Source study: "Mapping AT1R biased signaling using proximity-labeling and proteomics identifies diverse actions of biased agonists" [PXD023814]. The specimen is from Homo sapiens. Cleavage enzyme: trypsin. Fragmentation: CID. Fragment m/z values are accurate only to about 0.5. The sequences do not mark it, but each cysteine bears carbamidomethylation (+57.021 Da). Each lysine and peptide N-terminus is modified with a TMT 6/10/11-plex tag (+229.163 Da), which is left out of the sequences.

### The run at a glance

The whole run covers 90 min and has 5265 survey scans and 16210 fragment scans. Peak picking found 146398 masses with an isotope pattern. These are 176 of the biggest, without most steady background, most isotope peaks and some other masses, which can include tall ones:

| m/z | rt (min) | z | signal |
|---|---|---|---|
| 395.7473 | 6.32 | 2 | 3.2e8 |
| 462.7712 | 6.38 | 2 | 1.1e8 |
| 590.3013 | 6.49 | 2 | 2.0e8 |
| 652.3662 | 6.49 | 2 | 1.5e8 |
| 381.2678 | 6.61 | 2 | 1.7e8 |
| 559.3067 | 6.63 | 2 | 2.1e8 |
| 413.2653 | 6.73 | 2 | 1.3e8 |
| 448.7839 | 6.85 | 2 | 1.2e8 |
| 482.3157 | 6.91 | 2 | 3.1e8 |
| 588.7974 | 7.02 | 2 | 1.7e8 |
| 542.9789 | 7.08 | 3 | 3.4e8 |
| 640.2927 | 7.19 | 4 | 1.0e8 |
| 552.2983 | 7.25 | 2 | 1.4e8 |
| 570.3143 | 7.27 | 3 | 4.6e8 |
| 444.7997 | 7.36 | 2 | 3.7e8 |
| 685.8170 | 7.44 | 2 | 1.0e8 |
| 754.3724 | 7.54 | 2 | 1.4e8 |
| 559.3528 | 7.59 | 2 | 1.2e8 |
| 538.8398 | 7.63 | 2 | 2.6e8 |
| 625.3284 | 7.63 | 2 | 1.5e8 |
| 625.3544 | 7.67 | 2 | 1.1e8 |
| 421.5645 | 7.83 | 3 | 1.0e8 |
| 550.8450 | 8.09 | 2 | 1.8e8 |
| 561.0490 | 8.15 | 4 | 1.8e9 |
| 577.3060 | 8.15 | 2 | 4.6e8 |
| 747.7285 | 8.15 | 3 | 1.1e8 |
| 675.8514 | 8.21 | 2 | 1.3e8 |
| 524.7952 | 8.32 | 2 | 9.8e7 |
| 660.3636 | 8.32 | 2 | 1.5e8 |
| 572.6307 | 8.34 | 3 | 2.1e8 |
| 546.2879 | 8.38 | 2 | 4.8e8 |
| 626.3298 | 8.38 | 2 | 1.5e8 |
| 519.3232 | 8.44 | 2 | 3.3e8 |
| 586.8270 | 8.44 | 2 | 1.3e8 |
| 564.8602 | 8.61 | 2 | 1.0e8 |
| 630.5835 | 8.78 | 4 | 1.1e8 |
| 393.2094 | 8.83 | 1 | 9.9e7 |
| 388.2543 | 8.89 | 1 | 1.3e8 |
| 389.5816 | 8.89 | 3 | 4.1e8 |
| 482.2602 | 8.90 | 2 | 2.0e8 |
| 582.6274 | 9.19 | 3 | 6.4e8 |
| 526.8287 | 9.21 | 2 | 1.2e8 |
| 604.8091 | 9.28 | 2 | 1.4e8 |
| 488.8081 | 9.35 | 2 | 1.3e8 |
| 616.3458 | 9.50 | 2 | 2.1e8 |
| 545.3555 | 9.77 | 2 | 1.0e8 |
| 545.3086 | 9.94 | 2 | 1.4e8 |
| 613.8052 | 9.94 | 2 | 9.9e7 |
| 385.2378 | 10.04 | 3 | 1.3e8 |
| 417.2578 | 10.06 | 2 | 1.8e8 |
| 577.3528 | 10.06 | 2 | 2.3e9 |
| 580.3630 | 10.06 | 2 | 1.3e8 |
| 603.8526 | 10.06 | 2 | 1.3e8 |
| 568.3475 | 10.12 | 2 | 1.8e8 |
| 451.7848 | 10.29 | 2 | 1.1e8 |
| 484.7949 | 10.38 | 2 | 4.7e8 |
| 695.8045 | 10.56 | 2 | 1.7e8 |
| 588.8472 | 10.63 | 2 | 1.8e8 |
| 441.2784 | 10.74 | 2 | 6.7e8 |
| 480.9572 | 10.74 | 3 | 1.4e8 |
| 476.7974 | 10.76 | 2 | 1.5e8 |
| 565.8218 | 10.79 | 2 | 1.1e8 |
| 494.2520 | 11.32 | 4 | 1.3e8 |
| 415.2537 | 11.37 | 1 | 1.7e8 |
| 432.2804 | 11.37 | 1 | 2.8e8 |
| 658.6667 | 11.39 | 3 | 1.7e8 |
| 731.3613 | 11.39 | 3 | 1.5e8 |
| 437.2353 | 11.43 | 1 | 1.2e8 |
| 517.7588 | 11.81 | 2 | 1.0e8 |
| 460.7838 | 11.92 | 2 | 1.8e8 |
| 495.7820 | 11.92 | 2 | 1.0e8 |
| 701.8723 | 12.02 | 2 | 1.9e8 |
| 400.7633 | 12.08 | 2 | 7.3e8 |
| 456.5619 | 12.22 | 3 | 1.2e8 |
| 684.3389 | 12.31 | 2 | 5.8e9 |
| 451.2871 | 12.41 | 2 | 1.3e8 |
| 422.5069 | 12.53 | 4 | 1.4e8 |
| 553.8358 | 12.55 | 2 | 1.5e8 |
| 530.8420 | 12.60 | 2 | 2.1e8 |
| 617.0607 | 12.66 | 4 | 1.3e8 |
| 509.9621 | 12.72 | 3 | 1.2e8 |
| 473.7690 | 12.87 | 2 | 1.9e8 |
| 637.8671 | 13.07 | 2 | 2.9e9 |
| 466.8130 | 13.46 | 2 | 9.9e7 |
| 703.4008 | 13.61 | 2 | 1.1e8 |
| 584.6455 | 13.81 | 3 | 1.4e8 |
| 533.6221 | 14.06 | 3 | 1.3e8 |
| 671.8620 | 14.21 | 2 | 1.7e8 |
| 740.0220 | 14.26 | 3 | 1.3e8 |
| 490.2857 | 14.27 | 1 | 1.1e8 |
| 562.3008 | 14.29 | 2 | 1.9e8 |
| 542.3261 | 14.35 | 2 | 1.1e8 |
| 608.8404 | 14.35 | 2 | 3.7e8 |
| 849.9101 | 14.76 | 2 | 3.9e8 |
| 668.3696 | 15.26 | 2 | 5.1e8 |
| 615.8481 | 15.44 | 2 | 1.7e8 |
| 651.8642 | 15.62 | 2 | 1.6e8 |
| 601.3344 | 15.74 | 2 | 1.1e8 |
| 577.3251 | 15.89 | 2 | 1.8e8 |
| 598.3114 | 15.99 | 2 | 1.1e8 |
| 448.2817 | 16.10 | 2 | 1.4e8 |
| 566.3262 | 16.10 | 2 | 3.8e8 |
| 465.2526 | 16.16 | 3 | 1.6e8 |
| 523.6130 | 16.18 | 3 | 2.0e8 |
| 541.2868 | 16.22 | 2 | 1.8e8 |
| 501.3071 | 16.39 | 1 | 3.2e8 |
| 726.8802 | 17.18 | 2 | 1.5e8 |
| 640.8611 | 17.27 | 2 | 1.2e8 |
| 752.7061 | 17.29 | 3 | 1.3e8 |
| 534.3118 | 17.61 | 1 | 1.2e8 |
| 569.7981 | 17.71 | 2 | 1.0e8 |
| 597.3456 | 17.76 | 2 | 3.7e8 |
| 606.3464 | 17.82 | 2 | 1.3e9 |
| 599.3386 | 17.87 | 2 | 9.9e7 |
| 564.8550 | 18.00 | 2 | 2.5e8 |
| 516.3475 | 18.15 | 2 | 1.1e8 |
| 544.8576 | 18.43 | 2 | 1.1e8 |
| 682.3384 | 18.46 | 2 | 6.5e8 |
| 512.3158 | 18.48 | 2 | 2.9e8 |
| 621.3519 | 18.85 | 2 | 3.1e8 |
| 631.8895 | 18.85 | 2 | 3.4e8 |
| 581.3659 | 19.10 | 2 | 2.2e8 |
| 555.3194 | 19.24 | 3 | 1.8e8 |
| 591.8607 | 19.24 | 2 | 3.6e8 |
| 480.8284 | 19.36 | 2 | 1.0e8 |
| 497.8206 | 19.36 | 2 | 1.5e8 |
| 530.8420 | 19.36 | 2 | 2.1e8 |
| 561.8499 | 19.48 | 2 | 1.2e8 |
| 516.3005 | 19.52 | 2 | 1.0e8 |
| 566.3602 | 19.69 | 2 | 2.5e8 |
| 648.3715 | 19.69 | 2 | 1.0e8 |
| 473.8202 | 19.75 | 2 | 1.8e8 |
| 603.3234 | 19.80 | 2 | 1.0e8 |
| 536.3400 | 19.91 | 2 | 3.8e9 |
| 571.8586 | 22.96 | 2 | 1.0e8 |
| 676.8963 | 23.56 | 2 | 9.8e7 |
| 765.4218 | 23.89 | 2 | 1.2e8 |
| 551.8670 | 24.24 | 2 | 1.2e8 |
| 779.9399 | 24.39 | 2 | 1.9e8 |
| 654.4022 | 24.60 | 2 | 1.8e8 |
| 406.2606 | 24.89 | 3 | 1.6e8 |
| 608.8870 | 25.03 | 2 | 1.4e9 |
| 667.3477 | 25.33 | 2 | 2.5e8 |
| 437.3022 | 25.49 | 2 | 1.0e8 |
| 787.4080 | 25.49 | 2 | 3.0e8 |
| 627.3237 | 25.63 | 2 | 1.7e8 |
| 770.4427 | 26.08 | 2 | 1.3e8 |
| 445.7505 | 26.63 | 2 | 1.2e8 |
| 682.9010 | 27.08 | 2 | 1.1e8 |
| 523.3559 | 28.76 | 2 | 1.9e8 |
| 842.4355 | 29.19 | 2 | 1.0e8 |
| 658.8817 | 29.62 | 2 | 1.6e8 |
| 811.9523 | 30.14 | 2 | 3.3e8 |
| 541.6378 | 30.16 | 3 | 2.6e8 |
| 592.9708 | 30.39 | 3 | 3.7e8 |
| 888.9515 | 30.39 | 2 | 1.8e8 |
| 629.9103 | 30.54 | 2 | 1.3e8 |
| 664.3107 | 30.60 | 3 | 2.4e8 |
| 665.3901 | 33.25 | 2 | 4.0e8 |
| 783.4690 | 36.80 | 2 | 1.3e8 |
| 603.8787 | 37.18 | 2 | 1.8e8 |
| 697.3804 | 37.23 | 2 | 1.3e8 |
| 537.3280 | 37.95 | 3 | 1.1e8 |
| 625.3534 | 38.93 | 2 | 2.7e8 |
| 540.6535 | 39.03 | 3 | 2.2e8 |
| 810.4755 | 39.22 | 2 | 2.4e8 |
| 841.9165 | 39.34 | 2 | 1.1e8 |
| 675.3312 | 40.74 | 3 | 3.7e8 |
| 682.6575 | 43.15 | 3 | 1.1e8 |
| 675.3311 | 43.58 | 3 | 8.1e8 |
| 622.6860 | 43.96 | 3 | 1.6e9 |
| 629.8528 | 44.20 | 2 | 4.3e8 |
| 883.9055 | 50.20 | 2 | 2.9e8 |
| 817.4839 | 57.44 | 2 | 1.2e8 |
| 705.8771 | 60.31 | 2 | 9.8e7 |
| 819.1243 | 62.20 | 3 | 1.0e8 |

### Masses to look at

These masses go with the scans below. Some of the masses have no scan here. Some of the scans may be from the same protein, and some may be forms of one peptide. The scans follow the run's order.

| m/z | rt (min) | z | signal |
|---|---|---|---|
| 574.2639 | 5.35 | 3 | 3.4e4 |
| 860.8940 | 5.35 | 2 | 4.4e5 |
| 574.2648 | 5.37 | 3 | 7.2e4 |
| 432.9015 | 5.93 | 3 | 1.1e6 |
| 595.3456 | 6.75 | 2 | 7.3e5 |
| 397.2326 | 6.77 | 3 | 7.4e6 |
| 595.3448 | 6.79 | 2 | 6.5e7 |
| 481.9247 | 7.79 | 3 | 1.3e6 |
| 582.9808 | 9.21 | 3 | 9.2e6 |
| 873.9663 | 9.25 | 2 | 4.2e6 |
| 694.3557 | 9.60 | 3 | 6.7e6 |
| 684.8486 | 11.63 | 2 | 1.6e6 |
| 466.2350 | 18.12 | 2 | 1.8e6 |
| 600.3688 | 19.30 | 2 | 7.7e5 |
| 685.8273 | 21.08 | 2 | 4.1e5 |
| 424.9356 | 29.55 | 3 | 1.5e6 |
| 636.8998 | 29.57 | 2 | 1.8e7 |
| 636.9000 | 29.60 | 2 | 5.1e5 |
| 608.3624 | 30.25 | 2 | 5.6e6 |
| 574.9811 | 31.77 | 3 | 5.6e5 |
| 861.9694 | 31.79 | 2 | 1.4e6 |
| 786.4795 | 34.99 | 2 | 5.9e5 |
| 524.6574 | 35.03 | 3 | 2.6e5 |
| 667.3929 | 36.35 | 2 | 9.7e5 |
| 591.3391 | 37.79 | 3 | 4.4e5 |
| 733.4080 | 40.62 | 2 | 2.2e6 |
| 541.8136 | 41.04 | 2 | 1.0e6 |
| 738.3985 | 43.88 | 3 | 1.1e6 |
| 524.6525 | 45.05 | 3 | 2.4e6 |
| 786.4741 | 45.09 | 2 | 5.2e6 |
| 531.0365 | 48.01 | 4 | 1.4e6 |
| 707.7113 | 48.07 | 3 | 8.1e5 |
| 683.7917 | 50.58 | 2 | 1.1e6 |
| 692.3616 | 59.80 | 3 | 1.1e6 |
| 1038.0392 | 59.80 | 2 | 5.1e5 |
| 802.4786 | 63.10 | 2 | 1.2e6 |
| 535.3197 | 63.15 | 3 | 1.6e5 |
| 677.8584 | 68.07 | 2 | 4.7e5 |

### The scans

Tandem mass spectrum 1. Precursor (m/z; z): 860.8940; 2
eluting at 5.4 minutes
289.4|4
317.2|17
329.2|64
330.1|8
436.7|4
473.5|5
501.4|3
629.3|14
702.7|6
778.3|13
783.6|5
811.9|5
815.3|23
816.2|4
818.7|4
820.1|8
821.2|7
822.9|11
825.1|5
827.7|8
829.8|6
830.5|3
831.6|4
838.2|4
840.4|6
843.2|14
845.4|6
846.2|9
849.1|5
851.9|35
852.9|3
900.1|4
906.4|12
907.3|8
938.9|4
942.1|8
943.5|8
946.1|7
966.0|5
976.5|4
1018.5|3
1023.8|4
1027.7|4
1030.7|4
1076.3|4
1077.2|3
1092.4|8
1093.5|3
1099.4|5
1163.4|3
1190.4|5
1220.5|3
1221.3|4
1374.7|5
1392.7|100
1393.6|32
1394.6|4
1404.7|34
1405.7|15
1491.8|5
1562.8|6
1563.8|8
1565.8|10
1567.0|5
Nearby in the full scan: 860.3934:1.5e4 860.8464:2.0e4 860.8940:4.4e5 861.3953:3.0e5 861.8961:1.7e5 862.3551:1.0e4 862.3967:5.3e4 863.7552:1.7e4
Candidates: {"SPSGAGEGASCSDGPR": 0.99}
Source protein: G protein-regulated inducer of neurite outgrowth 1 (GPRIN1, Q7Z2K8)
Assignments:
1392.7  b13
329.2  y3
851.9  p-H2O++
1404.7  y15
1393.6  b13 M+1
815.3  b7
317.2  b1
1405.7  y15 M+1
629.3  b5
778.3  y7
906.4  y9
1092.4  y11
943.5  b9
907.3  y9 M+1
1190.4  b11
1030.7  b10
289.4  a1
816.2  b7 M+1
1018.5  y10-NH3
1220.5  y13
1163.4  y12
1093.5  y11 M+1
501.4  b3

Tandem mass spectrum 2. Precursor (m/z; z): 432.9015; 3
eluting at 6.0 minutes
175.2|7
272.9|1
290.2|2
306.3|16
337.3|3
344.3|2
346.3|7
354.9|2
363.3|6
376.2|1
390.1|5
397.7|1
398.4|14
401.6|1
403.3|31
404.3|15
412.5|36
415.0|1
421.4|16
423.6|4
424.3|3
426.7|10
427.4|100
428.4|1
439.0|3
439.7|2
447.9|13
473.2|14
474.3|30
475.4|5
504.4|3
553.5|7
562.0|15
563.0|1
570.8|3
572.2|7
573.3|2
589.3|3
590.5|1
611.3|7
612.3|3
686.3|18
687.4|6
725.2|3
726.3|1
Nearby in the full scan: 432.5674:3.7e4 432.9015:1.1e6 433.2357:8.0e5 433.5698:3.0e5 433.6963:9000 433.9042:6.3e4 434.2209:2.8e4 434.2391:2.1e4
Candidates: {"NEVNHAIDR": 0.99}
Source protein: Leucine-rich repeat-containing protein 1 (LRRC1, Q9BTT6)
Assignments:
412.5  b5++ or y7++
403.3  y3
474.3  y4
686.3  b4
306.3  y5++
562.0  b8++
473.2  b2
447.9  b6++
175.2  y1
572.2  b3
611.3  y5
363.3  y6++
687.4  b4 M+1
475.4  y4 M+1
504.4  b7++
725.2  y6
612.3  y5 M+1
290.2  y2
344.3  b1
573.3  b3 M+1
726.3  y6 M+1

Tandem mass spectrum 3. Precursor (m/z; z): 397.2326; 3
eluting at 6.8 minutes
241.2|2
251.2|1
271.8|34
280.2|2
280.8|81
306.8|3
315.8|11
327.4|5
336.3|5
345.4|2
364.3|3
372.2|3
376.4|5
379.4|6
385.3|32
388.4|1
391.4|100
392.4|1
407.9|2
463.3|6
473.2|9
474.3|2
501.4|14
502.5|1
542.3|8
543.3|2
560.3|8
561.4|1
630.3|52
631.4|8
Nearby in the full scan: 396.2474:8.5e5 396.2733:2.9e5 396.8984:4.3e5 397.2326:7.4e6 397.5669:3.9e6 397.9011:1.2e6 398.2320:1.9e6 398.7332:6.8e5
Candidates: {"AAEEPSK": 0.98}
Source protein: Myristoylated alanine-rich C-kinase substrate (MARCKS, P29966)
Assignments:
391.4  p-H2O+++
280.8  y3++
630.3  b4
501.4  b3
315.8  b4++
473.2  a3
542.3  y3-H2O
560.3  y3
631.4  b4 M+1
463.3  y2
336.3  y4-H2O++
376.4  y1
364.3  b5++
372.2  b2
306.8  b4-H2O++
407.9  b6++
543.3  y3-H2O M+1
502.5  b3 M+1
561.4  y3 M+1

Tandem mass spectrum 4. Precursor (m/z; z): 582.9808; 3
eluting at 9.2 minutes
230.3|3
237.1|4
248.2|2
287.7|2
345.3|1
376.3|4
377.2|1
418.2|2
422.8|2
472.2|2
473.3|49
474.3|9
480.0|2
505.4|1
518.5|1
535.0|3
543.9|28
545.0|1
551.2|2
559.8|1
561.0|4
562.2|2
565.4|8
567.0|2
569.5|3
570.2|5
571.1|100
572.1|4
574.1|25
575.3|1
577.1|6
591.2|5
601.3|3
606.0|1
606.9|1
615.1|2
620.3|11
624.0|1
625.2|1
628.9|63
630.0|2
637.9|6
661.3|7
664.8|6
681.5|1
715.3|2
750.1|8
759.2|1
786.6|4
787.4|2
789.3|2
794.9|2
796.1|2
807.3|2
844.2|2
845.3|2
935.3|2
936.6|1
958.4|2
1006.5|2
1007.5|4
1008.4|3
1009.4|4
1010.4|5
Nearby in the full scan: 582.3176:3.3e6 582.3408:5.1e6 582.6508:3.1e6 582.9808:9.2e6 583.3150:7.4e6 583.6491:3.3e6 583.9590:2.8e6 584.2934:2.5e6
Candidates: {"EELNENQSTPK": 0.99}
Source protein: Serine/threonine-protein kinase TAO1 (TAOK1, Q7L7X3)
Assignments:
628.9  b9-H2O++
473.3  y2
543.9  b7++
574.1  y8++ or y3
474.3  y2 M+1
661.3  y4
577.1  p-H2O+++
637.9  b9++
237.1  y2++
376.3  y1
601.3  b3
844.2  b5
789.3  y5
845.3  b5 M+1
377.2  y1 M+1

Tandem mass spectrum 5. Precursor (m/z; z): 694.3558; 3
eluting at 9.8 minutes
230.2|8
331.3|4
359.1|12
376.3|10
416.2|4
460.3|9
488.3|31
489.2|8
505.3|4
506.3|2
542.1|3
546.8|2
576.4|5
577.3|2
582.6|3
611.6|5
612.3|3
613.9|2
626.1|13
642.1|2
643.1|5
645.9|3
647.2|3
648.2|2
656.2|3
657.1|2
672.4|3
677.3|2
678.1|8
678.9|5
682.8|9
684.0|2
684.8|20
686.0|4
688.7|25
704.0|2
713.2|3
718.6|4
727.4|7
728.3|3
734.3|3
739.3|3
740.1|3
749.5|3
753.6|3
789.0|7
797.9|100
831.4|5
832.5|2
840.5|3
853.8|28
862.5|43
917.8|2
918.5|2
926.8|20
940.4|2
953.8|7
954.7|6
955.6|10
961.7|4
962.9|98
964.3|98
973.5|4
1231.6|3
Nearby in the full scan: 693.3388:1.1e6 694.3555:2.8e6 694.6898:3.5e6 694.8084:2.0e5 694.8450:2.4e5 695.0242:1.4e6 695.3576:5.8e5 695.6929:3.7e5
Candidates: not identified

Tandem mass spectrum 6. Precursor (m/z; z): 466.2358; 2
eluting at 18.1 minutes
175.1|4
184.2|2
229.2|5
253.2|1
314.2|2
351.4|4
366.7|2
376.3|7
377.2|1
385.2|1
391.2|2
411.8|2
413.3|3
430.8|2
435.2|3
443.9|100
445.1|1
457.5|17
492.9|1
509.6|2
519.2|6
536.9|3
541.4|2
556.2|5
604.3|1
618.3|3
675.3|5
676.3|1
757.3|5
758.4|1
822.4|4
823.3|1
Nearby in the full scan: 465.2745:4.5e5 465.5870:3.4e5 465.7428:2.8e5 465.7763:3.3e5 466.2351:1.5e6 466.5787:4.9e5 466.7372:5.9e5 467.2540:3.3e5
Candidates: not identified

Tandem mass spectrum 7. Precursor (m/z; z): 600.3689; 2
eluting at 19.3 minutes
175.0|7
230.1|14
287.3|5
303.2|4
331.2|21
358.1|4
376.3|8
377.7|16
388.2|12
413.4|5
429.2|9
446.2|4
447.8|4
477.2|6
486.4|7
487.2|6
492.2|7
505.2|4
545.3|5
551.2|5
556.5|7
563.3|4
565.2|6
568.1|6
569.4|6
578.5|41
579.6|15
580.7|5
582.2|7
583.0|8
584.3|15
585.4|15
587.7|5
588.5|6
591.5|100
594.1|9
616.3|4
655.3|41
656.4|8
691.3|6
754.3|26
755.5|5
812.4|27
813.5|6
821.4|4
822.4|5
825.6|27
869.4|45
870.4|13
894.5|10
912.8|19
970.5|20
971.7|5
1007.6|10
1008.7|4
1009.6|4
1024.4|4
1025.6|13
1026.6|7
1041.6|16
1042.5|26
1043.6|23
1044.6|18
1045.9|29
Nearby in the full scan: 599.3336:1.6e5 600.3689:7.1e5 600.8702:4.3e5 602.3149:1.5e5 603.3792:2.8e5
Candidates: {"TGPVAVASLR": 0.99}
Source protein: UPF0606 protein KIAA1549L (KIAA1549L, Q6ZVL6)
Assignments:
591.5  p-H2O++
869.4  y9
655.3  b5
825.6  b7
812.4  y8
754.3  b6
331.2  b1
584.3  b4
870.4  y9 M+1
1025.6  b9
388.2  b2
1007.6  b9-H2O
894.5  b8-H2O
429.2  y4-NH3
656.4  b5 M+1
175.0  y1
1026.6  b9 M+1
556.5  a4
813.5  y8 M+1
755.5  b6 M+1
545.3  y5
1008.7  b9-H2O M+1
616.3  y6
303.2  a1
446.2  y4

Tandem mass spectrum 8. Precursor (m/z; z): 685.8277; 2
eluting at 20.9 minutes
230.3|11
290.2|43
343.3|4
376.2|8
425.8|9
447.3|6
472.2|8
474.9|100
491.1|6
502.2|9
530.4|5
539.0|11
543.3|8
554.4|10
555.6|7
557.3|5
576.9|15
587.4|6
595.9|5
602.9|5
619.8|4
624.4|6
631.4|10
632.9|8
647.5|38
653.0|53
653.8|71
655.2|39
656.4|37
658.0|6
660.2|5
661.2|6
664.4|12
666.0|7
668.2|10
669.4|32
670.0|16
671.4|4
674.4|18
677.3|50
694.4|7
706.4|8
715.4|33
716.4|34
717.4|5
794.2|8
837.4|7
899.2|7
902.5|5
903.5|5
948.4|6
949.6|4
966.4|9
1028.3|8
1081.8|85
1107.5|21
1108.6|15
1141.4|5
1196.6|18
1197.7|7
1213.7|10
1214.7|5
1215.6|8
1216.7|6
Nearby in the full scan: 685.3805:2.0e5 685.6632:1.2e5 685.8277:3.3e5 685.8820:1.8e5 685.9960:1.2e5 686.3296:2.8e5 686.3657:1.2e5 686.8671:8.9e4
Candidates: {"IEAYMEDDR": 0.99}
Source protein: Inositol-tetrakisphosphate 1-kinase (ITPK1, Q13572)
Assignments:
1081.8  b7
677.3  p-H2O++
290.2  y2
1196.6  b8
966.4  b6
706.4  b4
472.2  b2
543.3  b3
837.4  b5
1197.7  b8 M+1
948.4  b6-H2O
343.3  b1

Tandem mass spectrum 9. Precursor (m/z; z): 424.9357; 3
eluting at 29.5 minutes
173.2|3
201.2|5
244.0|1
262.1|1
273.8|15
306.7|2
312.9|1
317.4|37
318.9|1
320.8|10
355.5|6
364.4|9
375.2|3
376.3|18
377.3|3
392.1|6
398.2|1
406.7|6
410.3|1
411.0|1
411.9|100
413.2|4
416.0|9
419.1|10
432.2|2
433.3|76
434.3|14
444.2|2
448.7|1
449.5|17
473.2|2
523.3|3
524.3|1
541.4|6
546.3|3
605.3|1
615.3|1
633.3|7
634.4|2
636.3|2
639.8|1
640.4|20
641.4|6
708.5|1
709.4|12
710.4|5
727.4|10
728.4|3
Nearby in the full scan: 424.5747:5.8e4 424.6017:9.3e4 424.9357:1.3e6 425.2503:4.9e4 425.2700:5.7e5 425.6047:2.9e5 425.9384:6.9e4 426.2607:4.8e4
Candidates: {"VDPVSLGK": 0.99}
Source protein: G protein-regulated inducer of neurite outgrowth 1 (GPRIN1, Q7Z2K8)
Assignments:
411.9  b6-H2O++
433.3  y2
317.4  y4++
640.4  b4
376.3  y1
449.5  b7++
273.8  y3++
434.3  y2 M+1
709.4  b5-H2O
419.1  p-H2O+++
320.8  b4++
727.4  b5
364.4  b5++
633.3  y4
641.4  b4 M+1
541.4  b3
710.4  b5-H2O M+1
523.3  b3-H2O
728.4  b5 M+1
546.3  y3
377.3  y1 M+1
634.4  y4 M+1
444.2  b2
524.3  b3-H2O M+1

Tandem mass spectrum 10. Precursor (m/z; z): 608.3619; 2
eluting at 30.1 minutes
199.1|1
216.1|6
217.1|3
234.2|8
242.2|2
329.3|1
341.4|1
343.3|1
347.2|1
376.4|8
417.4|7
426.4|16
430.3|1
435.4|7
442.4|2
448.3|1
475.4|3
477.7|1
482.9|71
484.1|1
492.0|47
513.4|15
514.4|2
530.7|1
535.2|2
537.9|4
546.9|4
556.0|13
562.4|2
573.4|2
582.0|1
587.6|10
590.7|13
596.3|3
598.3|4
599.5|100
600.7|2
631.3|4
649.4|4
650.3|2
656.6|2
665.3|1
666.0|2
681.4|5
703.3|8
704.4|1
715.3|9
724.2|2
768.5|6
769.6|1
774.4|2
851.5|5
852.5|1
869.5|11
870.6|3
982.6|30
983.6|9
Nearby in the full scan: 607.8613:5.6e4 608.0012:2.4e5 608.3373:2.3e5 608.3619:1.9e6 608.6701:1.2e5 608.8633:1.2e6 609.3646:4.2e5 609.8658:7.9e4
Candidates: {"VLAPASTLQS": 0.99}
Source protein: Desmoglein-2 (DSG2, Q14126)
Assignments:
599.5  p-H2O++
982.6  b8
513.4  b3
869.5  b7
983.6  b8 M+1
234.2  y2
703.3  y7
216.1  y2-H2O
768.5  b6
681.4  b5
851.5  b7-H2O
870.6  b7 M+1
514.4  b3 M+1
442.4  b2
347.2  y3
704.4  y7 M+1
769.6  b6 M+1
852.5  b7-H2O M+1

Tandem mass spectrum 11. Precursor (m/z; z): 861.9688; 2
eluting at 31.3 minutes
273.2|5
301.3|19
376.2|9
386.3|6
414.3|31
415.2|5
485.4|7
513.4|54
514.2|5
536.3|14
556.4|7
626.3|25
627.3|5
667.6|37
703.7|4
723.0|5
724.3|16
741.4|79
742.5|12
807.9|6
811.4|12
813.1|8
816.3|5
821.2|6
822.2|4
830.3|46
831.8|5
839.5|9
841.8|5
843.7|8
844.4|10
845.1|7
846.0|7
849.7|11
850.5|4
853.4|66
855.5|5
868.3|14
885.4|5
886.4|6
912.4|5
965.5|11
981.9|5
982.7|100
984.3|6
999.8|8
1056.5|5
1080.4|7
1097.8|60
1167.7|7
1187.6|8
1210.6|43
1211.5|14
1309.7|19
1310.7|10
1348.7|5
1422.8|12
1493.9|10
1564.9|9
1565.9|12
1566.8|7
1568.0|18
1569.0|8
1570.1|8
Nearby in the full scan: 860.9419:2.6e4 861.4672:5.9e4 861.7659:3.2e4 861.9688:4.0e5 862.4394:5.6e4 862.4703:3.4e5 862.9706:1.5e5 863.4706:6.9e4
Candidates: {"ALVIDNGSGMCK": 0.99}
Source protein: Actin, cytoplasmic 2 (ACTG1, P63261)
Assignments:
741.4  b5
853.4  p-H2O++
513.4  b3
1210.6  y9
414.3  b2
626.3  b4
301.3  b1
1309.7  y10
724.3  y4
868.3  y6
1211.5  y9 M+1
536.3  y2
811.4  y5
742.5  b5 M+1
1422.8  y11
965.5  y7-NH3
1310.7  y10 M+1
376.2  y1
1187.6  b10
485.4  a3
1080.4  y8-NH3
386.3  a2
855.5  b6
912.4  b7
273.2  a1
627.3  b4 M+1
1056.5  b9
415.2  b2 M+1

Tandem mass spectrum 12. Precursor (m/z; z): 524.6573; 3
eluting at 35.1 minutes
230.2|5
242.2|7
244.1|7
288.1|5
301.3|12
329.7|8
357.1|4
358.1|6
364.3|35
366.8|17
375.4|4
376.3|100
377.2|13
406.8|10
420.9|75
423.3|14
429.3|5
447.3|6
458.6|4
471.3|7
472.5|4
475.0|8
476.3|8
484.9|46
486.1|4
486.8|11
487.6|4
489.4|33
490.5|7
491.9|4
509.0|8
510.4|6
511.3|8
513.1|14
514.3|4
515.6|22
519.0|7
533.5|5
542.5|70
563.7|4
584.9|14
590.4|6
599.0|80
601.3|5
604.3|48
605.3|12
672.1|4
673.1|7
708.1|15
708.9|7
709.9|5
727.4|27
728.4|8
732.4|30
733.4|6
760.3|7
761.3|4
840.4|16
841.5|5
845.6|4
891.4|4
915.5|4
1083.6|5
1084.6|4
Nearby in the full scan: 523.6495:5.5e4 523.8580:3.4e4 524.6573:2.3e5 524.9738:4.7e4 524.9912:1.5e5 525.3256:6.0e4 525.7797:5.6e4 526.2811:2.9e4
Candidates: {"LQQQLQDIK": 0.99}
Source protein: E3 ubiquitin-protein ligase MIB1 (MIB1, Q86YT6)
Assignments:
376.3  y1
599.0  b8++
420.9  b5++
542.5  b7++
604.3  y3
484.9  b6++
364.3  b4++
489.4  y2
732.4  y4
727.4  b4
366.8  y4++
840.4  b5
423.3  y5++
377.2  y1 M+1
605.3  y3 M+1
728.4  b4 M+1
490.5  y2 M+1
733.4  y4 M+1
841.5  b5 M+1
845.6  y5

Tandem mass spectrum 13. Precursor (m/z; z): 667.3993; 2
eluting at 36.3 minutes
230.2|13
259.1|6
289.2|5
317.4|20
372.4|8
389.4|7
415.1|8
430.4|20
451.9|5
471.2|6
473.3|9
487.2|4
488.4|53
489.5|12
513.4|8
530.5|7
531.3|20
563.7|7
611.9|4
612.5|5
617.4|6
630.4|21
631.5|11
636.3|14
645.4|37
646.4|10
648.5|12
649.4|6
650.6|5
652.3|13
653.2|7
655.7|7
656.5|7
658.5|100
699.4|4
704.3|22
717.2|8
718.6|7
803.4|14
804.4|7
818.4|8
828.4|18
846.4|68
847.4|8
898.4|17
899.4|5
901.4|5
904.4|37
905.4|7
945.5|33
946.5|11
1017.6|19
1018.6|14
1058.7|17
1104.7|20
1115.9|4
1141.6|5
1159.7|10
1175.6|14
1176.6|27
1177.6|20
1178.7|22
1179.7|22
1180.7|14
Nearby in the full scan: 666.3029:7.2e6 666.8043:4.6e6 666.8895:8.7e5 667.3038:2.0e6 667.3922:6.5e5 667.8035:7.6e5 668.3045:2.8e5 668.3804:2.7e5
Candidates: {"SLTVSEVLTR": 0.99}
Source protein: Leucine zipper protein 1 (LUZP1, Q86V48)
Assignments:
658.5  p-H2O++
846.4  b6
488.4  y4
904.4  y8
945.5  b7
704.3  y6
630.4  b4
430.4  b2
317.4  b1
531.3  b3
1017.6  y9
828.4  b6-H2O
1058.7  b8
803.4  y7
1018.6  y9 M+1
489.5  y4 M+1
946.5  b7 M+1
631.5  b4 M+1
1159.7  b9
847.4  b6 M+1
513.4  b3-H2O
389.4  y3
905.4  y8 M+1
804.4  y7 M+1
259.1  y2-NH3
471.2  y4-NH3
617.4  y5
1141.6  b9-H2O
612.5  b4-H2O
289.2  a1
699.4  b5-H2O

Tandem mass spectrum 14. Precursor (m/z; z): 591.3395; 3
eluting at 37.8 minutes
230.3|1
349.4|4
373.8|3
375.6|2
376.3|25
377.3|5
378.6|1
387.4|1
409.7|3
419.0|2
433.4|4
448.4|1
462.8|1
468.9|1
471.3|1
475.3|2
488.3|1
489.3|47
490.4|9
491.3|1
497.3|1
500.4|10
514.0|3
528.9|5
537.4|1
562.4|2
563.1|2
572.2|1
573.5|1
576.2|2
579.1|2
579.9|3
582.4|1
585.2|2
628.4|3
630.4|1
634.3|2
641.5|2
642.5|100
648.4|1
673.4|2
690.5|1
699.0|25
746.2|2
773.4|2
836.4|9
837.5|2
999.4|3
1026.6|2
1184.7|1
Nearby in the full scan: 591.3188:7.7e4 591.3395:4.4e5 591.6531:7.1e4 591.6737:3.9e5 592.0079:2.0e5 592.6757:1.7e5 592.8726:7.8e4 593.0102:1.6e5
Candidates: {"DVQTYYGQVLK": 0.99}
Source protein: Arsenite methyltransferase (AS3MT, Q9HBK9)
Assignments:
642.5  b9++
489.3  y2
376.3  y1
699.0  b10++
500.4  b6++
836.4  b5
490.4  y2 M+1
377.3  y1 M+1
528.9  b7++
999.4  b6
409.7  b5-H2O++
837.5  b5 M+1

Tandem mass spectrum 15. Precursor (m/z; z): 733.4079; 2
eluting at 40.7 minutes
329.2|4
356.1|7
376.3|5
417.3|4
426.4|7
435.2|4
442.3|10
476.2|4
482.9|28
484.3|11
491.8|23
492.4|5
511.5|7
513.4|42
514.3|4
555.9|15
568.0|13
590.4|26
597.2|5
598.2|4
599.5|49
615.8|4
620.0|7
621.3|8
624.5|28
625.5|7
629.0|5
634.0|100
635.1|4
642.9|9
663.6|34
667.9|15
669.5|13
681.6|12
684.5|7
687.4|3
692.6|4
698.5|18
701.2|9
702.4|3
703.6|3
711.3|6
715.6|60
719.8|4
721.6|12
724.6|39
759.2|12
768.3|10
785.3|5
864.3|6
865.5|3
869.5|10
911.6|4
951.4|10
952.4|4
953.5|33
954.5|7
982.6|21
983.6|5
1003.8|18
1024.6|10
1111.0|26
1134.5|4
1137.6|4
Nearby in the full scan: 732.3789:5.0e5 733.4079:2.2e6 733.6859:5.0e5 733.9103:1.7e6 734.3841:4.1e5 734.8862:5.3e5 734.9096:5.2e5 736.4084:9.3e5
Against scan 10, this peptide measures about 250.09 Da heavier. The peaks in common include that scan's b2, b3, b5, b7 and b8. Shifted by that mass: scan 10's y2 to 484.3 (y4 here), y3 to 597.2 (y5 here), y7 to 953.5 (y9 here).
Candidates: {"VLAPASTLQSSY": 0.99}
Source protein: Desmoglein-2 (DSG2, Q14126)
Assignments:
513.4  b3
724.6  p-H2O++
663.6  b5-H2O
953.5  y9
982.6  b8
698.5  y6
681.6  b5
484.3  y4
442.3  b2
1024.6  y10
768.3  b6 or y7-NH3
869.5  b7
356.1  y3
954.5  y9 M+1
597.2  y5
983.6  b8 M+1
514.3  b3 M+1
329.2  b1
1137.6  y11

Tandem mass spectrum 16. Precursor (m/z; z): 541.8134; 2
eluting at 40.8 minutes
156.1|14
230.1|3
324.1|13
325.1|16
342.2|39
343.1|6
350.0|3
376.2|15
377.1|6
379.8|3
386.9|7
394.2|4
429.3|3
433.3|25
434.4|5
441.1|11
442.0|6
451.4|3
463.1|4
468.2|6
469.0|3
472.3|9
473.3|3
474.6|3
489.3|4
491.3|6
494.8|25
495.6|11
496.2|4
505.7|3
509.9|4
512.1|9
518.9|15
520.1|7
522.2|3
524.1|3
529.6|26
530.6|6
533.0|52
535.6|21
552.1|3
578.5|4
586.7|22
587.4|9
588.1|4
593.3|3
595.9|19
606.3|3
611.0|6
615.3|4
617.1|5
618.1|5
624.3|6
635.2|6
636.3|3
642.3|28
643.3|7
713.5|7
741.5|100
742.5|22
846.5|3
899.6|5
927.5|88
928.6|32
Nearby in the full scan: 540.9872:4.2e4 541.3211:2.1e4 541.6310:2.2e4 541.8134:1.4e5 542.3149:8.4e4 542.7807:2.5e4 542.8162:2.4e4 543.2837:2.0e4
Candidates: {"IEGIVWH": 0.50, "LEGIVWH": 0.50}
Source protein: RNA ligase 1 (RLIG1, Q8N999) (or a close relative)
Assignments under the best match:
741.5  b5
927.5  b6
533.0  p-H2O++
342.2  y2
928.6  b6 M+1
642.3  b4
742.5  b5 M+1
325.1  y2-NH3
156.1  y1
324.1  y2-H2O
441.1  y3
472.3  b2
643.3  b4 M+1
713.5  a5
624.3  b4-H2O
593.3  y5-H2O
473.3  b2 M+1

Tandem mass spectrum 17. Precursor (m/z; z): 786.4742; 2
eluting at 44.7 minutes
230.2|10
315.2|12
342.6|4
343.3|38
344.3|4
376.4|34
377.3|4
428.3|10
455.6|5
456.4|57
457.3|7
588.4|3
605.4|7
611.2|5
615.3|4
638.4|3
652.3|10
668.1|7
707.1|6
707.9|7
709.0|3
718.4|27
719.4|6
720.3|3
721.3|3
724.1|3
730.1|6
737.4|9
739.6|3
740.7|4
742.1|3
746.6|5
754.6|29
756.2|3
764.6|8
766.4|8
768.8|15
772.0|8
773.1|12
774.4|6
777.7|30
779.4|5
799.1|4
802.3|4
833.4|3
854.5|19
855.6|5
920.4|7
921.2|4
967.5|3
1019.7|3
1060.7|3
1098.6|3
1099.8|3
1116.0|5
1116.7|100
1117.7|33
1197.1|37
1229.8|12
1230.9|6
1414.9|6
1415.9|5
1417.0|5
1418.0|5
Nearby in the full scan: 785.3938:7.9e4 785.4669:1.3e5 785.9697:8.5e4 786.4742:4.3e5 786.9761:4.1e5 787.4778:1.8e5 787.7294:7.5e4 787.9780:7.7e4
Candidates: {"LIPVSDINDK": 0.99}
Source protein: Amidophosphoribosyltransferase (PPAT, Q06203)
Assignments:
1116.7  y8
456.4  b2
343.3  b1
376.4  y1
1117.7  y8 M+1
777.7  p-H2O++
718.4  y4
854.5  b6
315.2  a1
1229.8  y9
428.3  a2
652.3  b4
920.4  y6
605.4  y3
457.3  b2 M+1
1230.9  y9 M+1
719.4  y4 M+1
855.6  b6 M+1
377.3  y1 M+1
615.3  y9++
921.2  y6 M+1
588.4  y3-NH3
1098.6  y8-H2O
833.4  y5
739.6  b5
1019.7  y7
967.5  b7
1099.8  y8-H2O M+1

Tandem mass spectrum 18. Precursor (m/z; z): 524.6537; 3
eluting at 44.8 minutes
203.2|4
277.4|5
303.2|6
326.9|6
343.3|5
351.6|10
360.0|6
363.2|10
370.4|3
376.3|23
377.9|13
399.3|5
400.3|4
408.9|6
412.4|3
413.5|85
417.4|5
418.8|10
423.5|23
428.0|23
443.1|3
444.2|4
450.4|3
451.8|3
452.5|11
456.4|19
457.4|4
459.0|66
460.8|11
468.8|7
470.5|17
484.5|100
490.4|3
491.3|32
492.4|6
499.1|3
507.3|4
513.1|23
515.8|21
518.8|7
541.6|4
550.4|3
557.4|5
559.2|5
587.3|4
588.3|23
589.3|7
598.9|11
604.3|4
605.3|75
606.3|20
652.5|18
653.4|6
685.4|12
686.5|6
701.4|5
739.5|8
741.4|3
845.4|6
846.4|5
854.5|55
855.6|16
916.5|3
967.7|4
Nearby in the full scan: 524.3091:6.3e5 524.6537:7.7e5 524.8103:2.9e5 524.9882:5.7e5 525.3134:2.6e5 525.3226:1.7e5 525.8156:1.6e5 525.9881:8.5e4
Same neutral mass as scan 17, in a different charge state and at about the same time. Shared peaks include scan 17's b1, b2, b4, b5, b6, b7, y1 and y3.
Candidates: {"LIPVSDINDK": 0.99}
Source protein: Amidophosphoribosyltransferase (PPAT, Q06203)
Assignments:
484.5  b7++
605.3  y3
854.5  b6
491.3  y2
376.3  y1
428.0  b6++
588.3  y3-NH3
606.3  y3 M+1
456.4  b2
652.5  b4
855.6  b6 M+1
598.9  b9++
460.8  y6++
418.8  b6-H2O++
739.5  b5
589.3  y3-NH3 M+1
303.2  y3++
492.4  y2 M+1
653.4  b4 M+1
343.3  b1
701.4  y4-NH3
417.4  y5++
967.7  b7
457.4  b2 M+1
370.4  b5++

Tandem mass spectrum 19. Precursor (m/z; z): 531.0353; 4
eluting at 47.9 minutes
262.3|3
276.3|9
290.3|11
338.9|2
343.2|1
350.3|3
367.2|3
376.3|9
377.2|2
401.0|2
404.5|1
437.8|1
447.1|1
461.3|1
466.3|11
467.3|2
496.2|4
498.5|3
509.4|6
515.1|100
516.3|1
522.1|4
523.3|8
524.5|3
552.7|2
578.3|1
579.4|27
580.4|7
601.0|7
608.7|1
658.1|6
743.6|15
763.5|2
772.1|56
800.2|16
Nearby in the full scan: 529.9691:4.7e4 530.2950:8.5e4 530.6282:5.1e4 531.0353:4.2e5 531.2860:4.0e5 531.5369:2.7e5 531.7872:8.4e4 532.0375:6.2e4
Candidates: {"HVIPMNPNTDDLFK + a sodium ion in place of a proton (+21.982 Da) (site open)": 0.90}
Source protein: Plastin-3 (PLS3, P13797)
Assignments:
772.1  y11++
579.4  b3
800.2  b12++
743.6  b11++
466.3  b2
290.3  b3++
376.3  y1
523.3  y2
601.0  y8++
580.4  b3 M+1
658.1  y9++
367.2  b1
262.3  y2++
467.3  b2 M+1
552.7  y7++
377.2  y1 M+1

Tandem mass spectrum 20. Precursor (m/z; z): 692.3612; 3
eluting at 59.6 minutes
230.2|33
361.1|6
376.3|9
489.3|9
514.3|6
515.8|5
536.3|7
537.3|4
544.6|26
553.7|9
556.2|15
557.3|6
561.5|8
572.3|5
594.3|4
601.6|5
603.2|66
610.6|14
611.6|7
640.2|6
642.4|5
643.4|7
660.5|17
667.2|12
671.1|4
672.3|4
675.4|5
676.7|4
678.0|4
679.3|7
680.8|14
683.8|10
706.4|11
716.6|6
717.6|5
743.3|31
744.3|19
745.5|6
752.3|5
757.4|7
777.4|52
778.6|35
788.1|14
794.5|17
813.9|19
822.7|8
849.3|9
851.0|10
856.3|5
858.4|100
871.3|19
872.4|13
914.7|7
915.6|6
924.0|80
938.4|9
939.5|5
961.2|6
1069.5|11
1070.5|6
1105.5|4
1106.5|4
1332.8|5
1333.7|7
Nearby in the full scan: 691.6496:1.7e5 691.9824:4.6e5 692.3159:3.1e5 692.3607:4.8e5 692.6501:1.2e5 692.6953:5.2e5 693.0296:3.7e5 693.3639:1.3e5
Candidates: {"ESFLAPSSGVQPTLAMPN": 0.90}
Source protein: Desmoglein-2 (DSG2, Q14126)
Assignments:
858.4  b15++
603.2  b10++
777.4  b5
230.2  y2
743.3  y7
744.3  y7 M+1
871.3  y8
813.9  b14-H2O++ or b14-NH3++
872.4  y8 M+1
667.2  b11++
706.4  b4
553.7  b9++
361.1  y3
1332.8  b11
1105.5  b9

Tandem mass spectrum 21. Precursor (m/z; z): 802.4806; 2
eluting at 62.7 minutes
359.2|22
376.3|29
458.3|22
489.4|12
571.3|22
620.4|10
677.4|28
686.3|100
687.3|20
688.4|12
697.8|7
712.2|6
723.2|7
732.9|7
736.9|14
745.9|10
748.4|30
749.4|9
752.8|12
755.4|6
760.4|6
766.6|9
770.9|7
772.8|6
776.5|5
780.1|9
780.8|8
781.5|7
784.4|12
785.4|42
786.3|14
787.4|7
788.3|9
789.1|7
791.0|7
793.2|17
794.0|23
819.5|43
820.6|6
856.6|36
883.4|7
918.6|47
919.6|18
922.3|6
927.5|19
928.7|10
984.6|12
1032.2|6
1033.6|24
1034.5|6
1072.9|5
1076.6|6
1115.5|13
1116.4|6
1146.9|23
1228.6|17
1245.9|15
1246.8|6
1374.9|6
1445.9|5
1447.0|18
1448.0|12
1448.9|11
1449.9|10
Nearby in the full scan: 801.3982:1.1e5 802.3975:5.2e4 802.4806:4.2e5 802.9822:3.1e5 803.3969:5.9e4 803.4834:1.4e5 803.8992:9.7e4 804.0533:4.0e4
Candidates: {"EVLDVAAGMIK": 0.99}
Source protein: Methionine aminopeptidase 1 (METAP1, P53582)
Assignments:
686.3  b4
918.6  y7
819.5  y6
785.4  b5
856.6  b6
748.4  y5
376.3  y1
677.4  y4
1033.6  y8
1146.9  y9
359.2  b1
571.3  b3
458.3  b2
687.3  b4 M+1
927.5  b7
919.6  y7 M+1
1228.6  b10
1245.9  y10
786.3  b5 M+1
1115.5  b9
984.6  b8
489.4  y2
620.4  y3
749.4  y5 M+1
820.6  y6 M+1
1034.5  y8 M+1
1116.4  b9 M+1
1246.8  y10 M+1

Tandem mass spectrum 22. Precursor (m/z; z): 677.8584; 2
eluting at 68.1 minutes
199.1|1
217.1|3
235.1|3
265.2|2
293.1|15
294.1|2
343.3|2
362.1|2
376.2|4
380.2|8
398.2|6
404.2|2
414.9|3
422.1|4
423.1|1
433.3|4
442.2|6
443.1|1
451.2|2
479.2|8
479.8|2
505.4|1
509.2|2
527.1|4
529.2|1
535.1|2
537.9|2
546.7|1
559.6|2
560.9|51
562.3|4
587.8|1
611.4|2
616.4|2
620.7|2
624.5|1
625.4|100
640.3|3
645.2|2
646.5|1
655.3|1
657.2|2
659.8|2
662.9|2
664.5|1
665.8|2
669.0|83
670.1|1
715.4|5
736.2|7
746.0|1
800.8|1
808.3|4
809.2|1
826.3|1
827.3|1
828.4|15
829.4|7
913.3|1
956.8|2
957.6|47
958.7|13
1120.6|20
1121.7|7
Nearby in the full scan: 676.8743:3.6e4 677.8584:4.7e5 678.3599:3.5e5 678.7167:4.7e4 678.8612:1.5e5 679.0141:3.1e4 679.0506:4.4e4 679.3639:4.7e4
Candidates: {"IVSWLEYES": 0.99}
Source protein: Peptidyl-prolyl cis-trans isomerase FKBP4 (FKBP4, Q02790)
Assignments:
669.0  p-H2O++
957.6  b6
1120.6  b7
828.4  b5
958.7  b6 M+1
380.2  y3-H2O
829.4  b5 M+1
1121.7  b7 M+1
398.2  y3
442.2  b2
715.4  b4
808.3  y6-H2O
527.1  y4
217.1  y2-H2O
235.1  y2
640.3  y5
809.2  y6-H2O M+1
443.1  b2 M+1

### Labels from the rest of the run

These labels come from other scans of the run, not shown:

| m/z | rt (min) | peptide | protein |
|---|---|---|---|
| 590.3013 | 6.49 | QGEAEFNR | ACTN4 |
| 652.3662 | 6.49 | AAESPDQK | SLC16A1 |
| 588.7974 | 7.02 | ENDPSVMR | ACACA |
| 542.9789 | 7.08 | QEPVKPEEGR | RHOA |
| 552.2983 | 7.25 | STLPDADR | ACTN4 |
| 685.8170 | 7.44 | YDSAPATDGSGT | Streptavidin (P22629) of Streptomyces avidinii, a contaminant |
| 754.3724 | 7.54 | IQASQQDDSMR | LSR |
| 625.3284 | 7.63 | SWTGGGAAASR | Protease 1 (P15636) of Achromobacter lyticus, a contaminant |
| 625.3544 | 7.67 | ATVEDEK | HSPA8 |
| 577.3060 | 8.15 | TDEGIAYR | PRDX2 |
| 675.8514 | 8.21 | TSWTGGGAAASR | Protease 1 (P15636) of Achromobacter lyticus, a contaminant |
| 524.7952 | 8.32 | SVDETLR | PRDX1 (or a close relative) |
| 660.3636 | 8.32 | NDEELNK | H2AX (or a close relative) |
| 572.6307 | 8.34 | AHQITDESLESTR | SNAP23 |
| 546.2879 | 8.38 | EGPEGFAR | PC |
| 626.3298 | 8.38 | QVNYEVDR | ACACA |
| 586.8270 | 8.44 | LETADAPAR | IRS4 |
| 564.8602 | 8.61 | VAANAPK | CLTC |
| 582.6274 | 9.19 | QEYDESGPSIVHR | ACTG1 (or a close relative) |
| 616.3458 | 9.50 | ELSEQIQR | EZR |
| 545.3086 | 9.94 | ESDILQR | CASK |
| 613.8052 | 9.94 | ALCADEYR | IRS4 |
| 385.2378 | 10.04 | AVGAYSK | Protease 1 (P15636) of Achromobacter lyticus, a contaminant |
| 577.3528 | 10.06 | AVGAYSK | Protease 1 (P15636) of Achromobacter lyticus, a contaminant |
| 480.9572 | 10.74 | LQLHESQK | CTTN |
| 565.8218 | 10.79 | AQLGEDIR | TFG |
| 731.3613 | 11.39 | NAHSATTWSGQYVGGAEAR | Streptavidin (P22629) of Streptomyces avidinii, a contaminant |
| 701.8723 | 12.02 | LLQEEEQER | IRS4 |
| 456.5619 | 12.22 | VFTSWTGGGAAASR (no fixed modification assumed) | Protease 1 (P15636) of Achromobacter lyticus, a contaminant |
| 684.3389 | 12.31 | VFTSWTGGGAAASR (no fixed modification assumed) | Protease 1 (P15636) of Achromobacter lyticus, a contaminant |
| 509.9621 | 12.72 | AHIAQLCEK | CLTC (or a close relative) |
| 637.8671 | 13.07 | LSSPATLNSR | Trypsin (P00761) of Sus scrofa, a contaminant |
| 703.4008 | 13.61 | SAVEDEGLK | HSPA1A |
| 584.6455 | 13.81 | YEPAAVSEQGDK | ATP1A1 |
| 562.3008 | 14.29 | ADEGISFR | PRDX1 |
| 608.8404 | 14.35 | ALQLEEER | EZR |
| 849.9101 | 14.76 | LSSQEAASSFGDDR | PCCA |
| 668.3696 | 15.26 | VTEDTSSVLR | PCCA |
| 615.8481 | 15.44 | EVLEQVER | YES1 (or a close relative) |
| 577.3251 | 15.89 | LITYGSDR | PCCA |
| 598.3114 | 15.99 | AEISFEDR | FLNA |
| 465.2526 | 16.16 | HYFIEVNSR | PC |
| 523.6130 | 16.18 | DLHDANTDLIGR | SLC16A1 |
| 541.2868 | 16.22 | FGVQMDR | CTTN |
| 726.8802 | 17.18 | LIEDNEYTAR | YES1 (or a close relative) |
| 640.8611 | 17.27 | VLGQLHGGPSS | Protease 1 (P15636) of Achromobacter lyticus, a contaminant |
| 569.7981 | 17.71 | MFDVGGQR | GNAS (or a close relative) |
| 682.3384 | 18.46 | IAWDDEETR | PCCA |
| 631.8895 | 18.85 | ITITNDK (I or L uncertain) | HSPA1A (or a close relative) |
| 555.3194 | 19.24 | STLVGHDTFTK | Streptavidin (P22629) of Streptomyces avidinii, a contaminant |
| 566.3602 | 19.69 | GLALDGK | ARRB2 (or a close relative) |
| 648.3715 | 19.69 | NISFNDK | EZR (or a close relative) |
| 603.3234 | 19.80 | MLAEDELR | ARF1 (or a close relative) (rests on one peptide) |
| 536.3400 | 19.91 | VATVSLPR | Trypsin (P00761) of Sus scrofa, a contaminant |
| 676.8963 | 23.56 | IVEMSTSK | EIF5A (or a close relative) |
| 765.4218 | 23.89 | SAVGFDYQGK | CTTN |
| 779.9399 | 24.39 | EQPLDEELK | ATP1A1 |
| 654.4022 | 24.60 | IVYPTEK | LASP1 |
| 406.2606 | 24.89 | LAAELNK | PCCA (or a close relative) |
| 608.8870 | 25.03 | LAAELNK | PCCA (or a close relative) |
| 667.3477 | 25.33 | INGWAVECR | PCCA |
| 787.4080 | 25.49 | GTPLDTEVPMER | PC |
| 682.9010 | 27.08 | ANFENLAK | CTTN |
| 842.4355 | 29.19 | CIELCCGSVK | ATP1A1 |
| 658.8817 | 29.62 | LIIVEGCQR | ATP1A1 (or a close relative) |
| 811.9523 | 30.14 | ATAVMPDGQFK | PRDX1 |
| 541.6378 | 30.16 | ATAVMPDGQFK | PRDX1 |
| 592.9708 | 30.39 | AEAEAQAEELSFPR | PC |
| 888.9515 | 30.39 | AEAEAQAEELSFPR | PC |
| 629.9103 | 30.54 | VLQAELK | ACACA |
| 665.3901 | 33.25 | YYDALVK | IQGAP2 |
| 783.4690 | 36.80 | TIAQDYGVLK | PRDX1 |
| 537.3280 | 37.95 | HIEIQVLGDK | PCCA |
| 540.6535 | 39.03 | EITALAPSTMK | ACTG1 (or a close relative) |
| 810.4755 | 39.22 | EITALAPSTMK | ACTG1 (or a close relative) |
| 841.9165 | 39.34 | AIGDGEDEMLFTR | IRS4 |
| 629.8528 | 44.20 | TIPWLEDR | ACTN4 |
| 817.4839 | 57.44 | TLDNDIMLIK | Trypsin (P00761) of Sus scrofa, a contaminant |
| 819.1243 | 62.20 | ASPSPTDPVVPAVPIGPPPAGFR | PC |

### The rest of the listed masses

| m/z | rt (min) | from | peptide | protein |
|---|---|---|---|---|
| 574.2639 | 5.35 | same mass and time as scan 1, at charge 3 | SPSGAGEGASCSDGPR | GPRIN1 |
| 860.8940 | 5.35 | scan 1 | SPSGAGEGASCSDGPR | GPRIN1 |
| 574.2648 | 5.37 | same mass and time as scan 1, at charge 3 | SPSGAGEGASCSDGPR | GPRIN1 |
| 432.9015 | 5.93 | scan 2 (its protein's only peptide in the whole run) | NEVNHAIDR | LRRC1 (rests on one peptide) |
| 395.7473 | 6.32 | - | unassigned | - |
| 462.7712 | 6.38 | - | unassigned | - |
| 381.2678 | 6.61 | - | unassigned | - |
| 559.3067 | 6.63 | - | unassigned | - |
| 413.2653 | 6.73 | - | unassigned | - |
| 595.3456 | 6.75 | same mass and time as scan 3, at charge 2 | AAEEPSK | MARCKS |
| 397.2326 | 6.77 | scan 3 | AAEEPSK | MARCKS |
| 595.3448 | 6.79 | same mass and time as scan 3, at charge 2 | AAEEPSK | MARCKS |
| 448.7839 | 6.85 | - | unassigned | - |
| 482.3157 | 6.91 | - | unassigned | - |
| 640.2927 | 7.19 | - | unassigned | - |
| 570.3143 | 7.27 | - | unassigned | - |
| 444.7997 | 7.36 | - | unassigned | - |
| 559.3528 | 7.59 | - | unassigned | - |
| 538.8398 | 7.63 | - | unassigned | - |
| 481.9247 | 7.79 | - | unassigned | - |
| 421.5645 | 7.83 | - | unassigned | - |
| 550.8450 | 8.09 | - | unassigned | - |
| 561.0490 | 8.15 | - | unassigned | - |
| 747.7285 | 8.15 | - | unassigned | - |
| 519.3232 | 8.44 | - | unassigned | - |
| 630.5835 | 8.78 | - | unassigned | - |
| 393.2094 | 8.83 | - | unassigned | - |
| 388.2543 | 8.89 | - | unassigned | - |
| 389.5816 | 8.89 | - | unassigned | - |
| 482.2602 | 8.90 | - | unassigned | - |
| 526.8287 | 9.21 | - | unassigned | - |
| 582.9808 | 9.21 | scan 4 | EELNENQSTPK | TAOK1 |
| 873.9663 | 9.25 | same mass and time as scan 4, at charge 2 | EELNENQSTPK | TAOK1 |
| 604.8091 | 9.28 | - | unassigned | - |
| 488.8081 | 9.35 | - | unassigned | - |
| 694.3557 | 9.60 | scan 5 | unassigned | - |
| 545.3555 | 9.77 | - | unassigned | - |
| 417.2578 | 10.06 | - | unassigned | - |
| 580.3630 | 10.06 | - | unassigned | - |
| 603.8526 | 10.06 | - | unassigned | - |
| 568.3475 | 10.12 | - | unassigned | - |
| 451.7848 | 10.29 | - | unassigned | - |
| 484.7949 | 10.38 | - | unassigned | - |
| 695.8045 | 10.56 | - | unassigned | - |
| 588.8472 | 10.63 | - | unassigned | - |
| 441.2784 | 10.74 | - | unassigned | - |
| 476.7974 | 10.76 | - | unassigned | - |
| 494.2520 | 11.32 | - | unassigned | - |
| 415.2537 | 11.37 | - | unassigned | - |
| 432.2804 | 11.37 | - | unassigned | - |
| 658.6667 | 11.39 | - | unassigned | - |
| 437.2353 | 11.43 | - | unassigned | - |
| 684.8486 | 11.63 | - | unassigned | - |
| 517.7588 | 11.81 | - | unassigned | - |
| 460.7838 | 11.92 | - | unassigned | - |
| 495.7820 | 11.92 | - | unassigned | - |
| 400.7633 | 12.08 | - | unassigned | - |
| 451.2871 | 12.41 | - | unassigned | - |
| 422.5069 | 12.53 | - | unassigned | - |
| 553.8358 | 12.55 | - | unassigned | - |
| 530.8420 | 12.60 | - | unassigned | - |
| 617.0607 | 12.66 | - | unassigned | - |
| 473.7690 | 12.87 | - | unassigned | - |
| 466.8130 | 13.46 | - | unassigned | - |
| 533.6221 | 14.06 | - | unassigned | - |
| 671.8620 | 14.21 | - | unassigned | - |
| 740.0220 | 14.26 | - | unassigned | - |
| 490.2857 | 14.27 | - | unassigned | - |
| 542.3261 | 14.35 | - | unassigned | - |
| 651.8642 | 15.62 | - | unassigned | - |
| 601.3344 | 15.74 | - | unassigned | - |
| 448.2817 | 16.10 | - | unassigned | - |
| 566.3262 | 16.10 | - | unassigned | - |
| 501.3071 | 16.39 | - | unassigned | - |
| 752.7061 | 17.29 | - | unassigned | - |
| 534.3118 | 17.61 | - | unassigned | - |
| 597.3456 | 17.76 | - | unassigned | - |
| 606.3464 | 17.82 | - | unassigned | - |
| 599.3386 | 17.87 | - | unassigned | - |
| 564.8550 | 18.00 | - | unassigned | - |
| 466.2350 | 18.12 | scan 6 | unassigned | - |
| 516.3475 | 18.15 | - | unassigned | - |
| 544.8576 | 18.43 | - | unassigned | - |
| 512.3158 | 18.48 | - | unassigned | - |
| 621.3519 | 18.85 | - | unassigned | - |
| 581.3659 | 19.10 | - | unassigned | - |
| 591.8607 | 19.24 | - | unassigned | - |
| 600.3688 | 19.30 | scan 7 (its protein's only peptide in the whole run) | TGPVAVASLR | KIAA1549L (rests on one peptide) |
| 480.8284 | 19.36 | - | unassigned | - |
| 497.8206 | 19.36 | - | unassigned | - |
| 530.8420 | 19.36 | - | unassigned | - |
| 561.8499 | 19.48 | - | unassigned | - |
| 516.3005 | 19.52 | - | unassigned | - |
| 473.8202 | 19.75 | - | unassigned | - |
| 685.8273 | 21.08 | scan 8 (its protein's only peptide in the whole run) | IEAYMEDDR | ITPK1 (rests on one peptide) |
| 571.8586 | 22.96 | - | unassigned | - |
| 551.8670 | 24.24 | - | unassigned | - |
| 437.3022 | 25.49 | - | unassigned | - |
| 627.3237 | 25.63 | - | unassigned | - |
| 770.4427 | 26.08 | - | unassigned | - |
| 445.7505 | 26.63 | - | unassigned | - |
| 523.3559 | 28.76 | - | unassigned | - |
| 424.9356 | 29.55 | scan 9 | VDPVSLGK | GPRIN1 |
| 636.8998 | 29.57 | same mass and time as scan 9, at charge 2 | VDPVSLGK | GPRIN1 |
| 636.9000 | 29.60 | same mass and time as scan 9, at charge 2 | VDPVSLGK | GPRIN1 |
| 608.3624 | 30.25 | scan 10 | VLAPASTLQS | DSG2 |
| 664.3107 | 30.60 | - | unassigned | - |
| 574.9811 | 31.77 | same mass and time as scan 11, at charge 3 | ALVIDNGSGMCK | ACTG1 |
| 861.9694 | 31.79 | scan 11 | ALVIDNGSGMCK | ACTG1 |
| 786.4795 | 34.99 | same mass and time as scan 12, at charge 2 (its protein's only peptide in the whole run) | LQQQLQDIK | MIB1 (rests on one peptide) |
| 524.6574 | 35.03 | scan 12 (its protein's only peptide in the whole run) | LQQQLQDIK | MIB1 (rests on one peptide) |
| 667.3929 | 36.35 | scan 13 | SLTVSEVLTR | LUZP1 |
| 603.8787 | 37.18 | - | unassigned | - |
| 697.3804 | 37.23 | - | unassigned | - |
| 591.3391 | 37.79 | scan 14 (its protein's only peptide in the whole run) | DVQTYYGQVLK | AS3MT (rests on one peptide) |
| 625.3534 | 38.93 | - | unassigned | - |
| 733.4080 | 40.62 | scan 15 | VLAPASTLQSSY | DSG2 |
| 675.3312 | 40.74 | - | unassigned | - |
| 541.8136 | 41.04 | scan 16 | IEGIVWH (I or L uncertain) | RLIG1 (or a close relative) |
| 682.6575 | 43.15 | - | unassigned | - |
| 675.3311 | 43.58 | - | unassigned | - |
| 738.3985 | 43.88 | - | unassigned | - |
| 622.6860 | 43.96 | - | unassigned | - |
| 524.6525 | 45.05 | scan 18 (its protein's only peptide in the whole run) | LIPVSDINDK | PPAT (rests on one peptide) |
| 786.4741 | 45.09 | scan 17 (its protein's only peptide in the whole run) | LIPVSDINDK | PPAT (rests on one peptide) |
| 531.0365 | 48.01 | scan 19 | HVIPMNPNTDDLFK with a sodium ion in place of a proton (+21.982 Da) (unlocalised) | PLS3 |
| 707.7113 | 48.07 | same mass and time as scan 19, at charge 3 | HVIPMNPNTDDLFK plus a sodium ion in place of a proton (+21.982 Da), site not determined | PLS3 |
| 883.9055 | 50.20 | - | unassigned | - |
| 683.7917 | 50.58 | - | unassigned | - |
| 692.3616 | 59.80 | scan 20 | ESFLAPSSGVQPTLAMPN | DSG2 |
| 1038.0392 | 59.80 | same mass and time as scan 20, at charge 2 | ESFLAPSSGVQPTLAMPN | DSG2 |
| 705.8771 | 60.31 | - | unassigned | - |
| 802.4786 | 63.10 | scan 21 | EVLDVAAGMIK | METAP1 |
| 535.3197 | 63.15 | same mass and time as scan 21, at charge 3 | EVLDVAAGMIK | METAP1 |
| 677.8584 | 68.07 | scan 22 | IVSWLEYES | FKBP4 |

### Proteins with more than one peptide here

- Scans 1 and 9: 2 peptides of G protein-regulated inducer of neurite outgrowth 1 (GPRIN1, Q7Z2K8). These scans cover residues 73-88 and 416-423 of its 1008 residues.
- Scans 10, 15 and 20: 3 peptides of Desmoglein-2 (DSG2, Q14126). These scans cover residues 1020-1037 and 1050-1061 of its 1118 residues.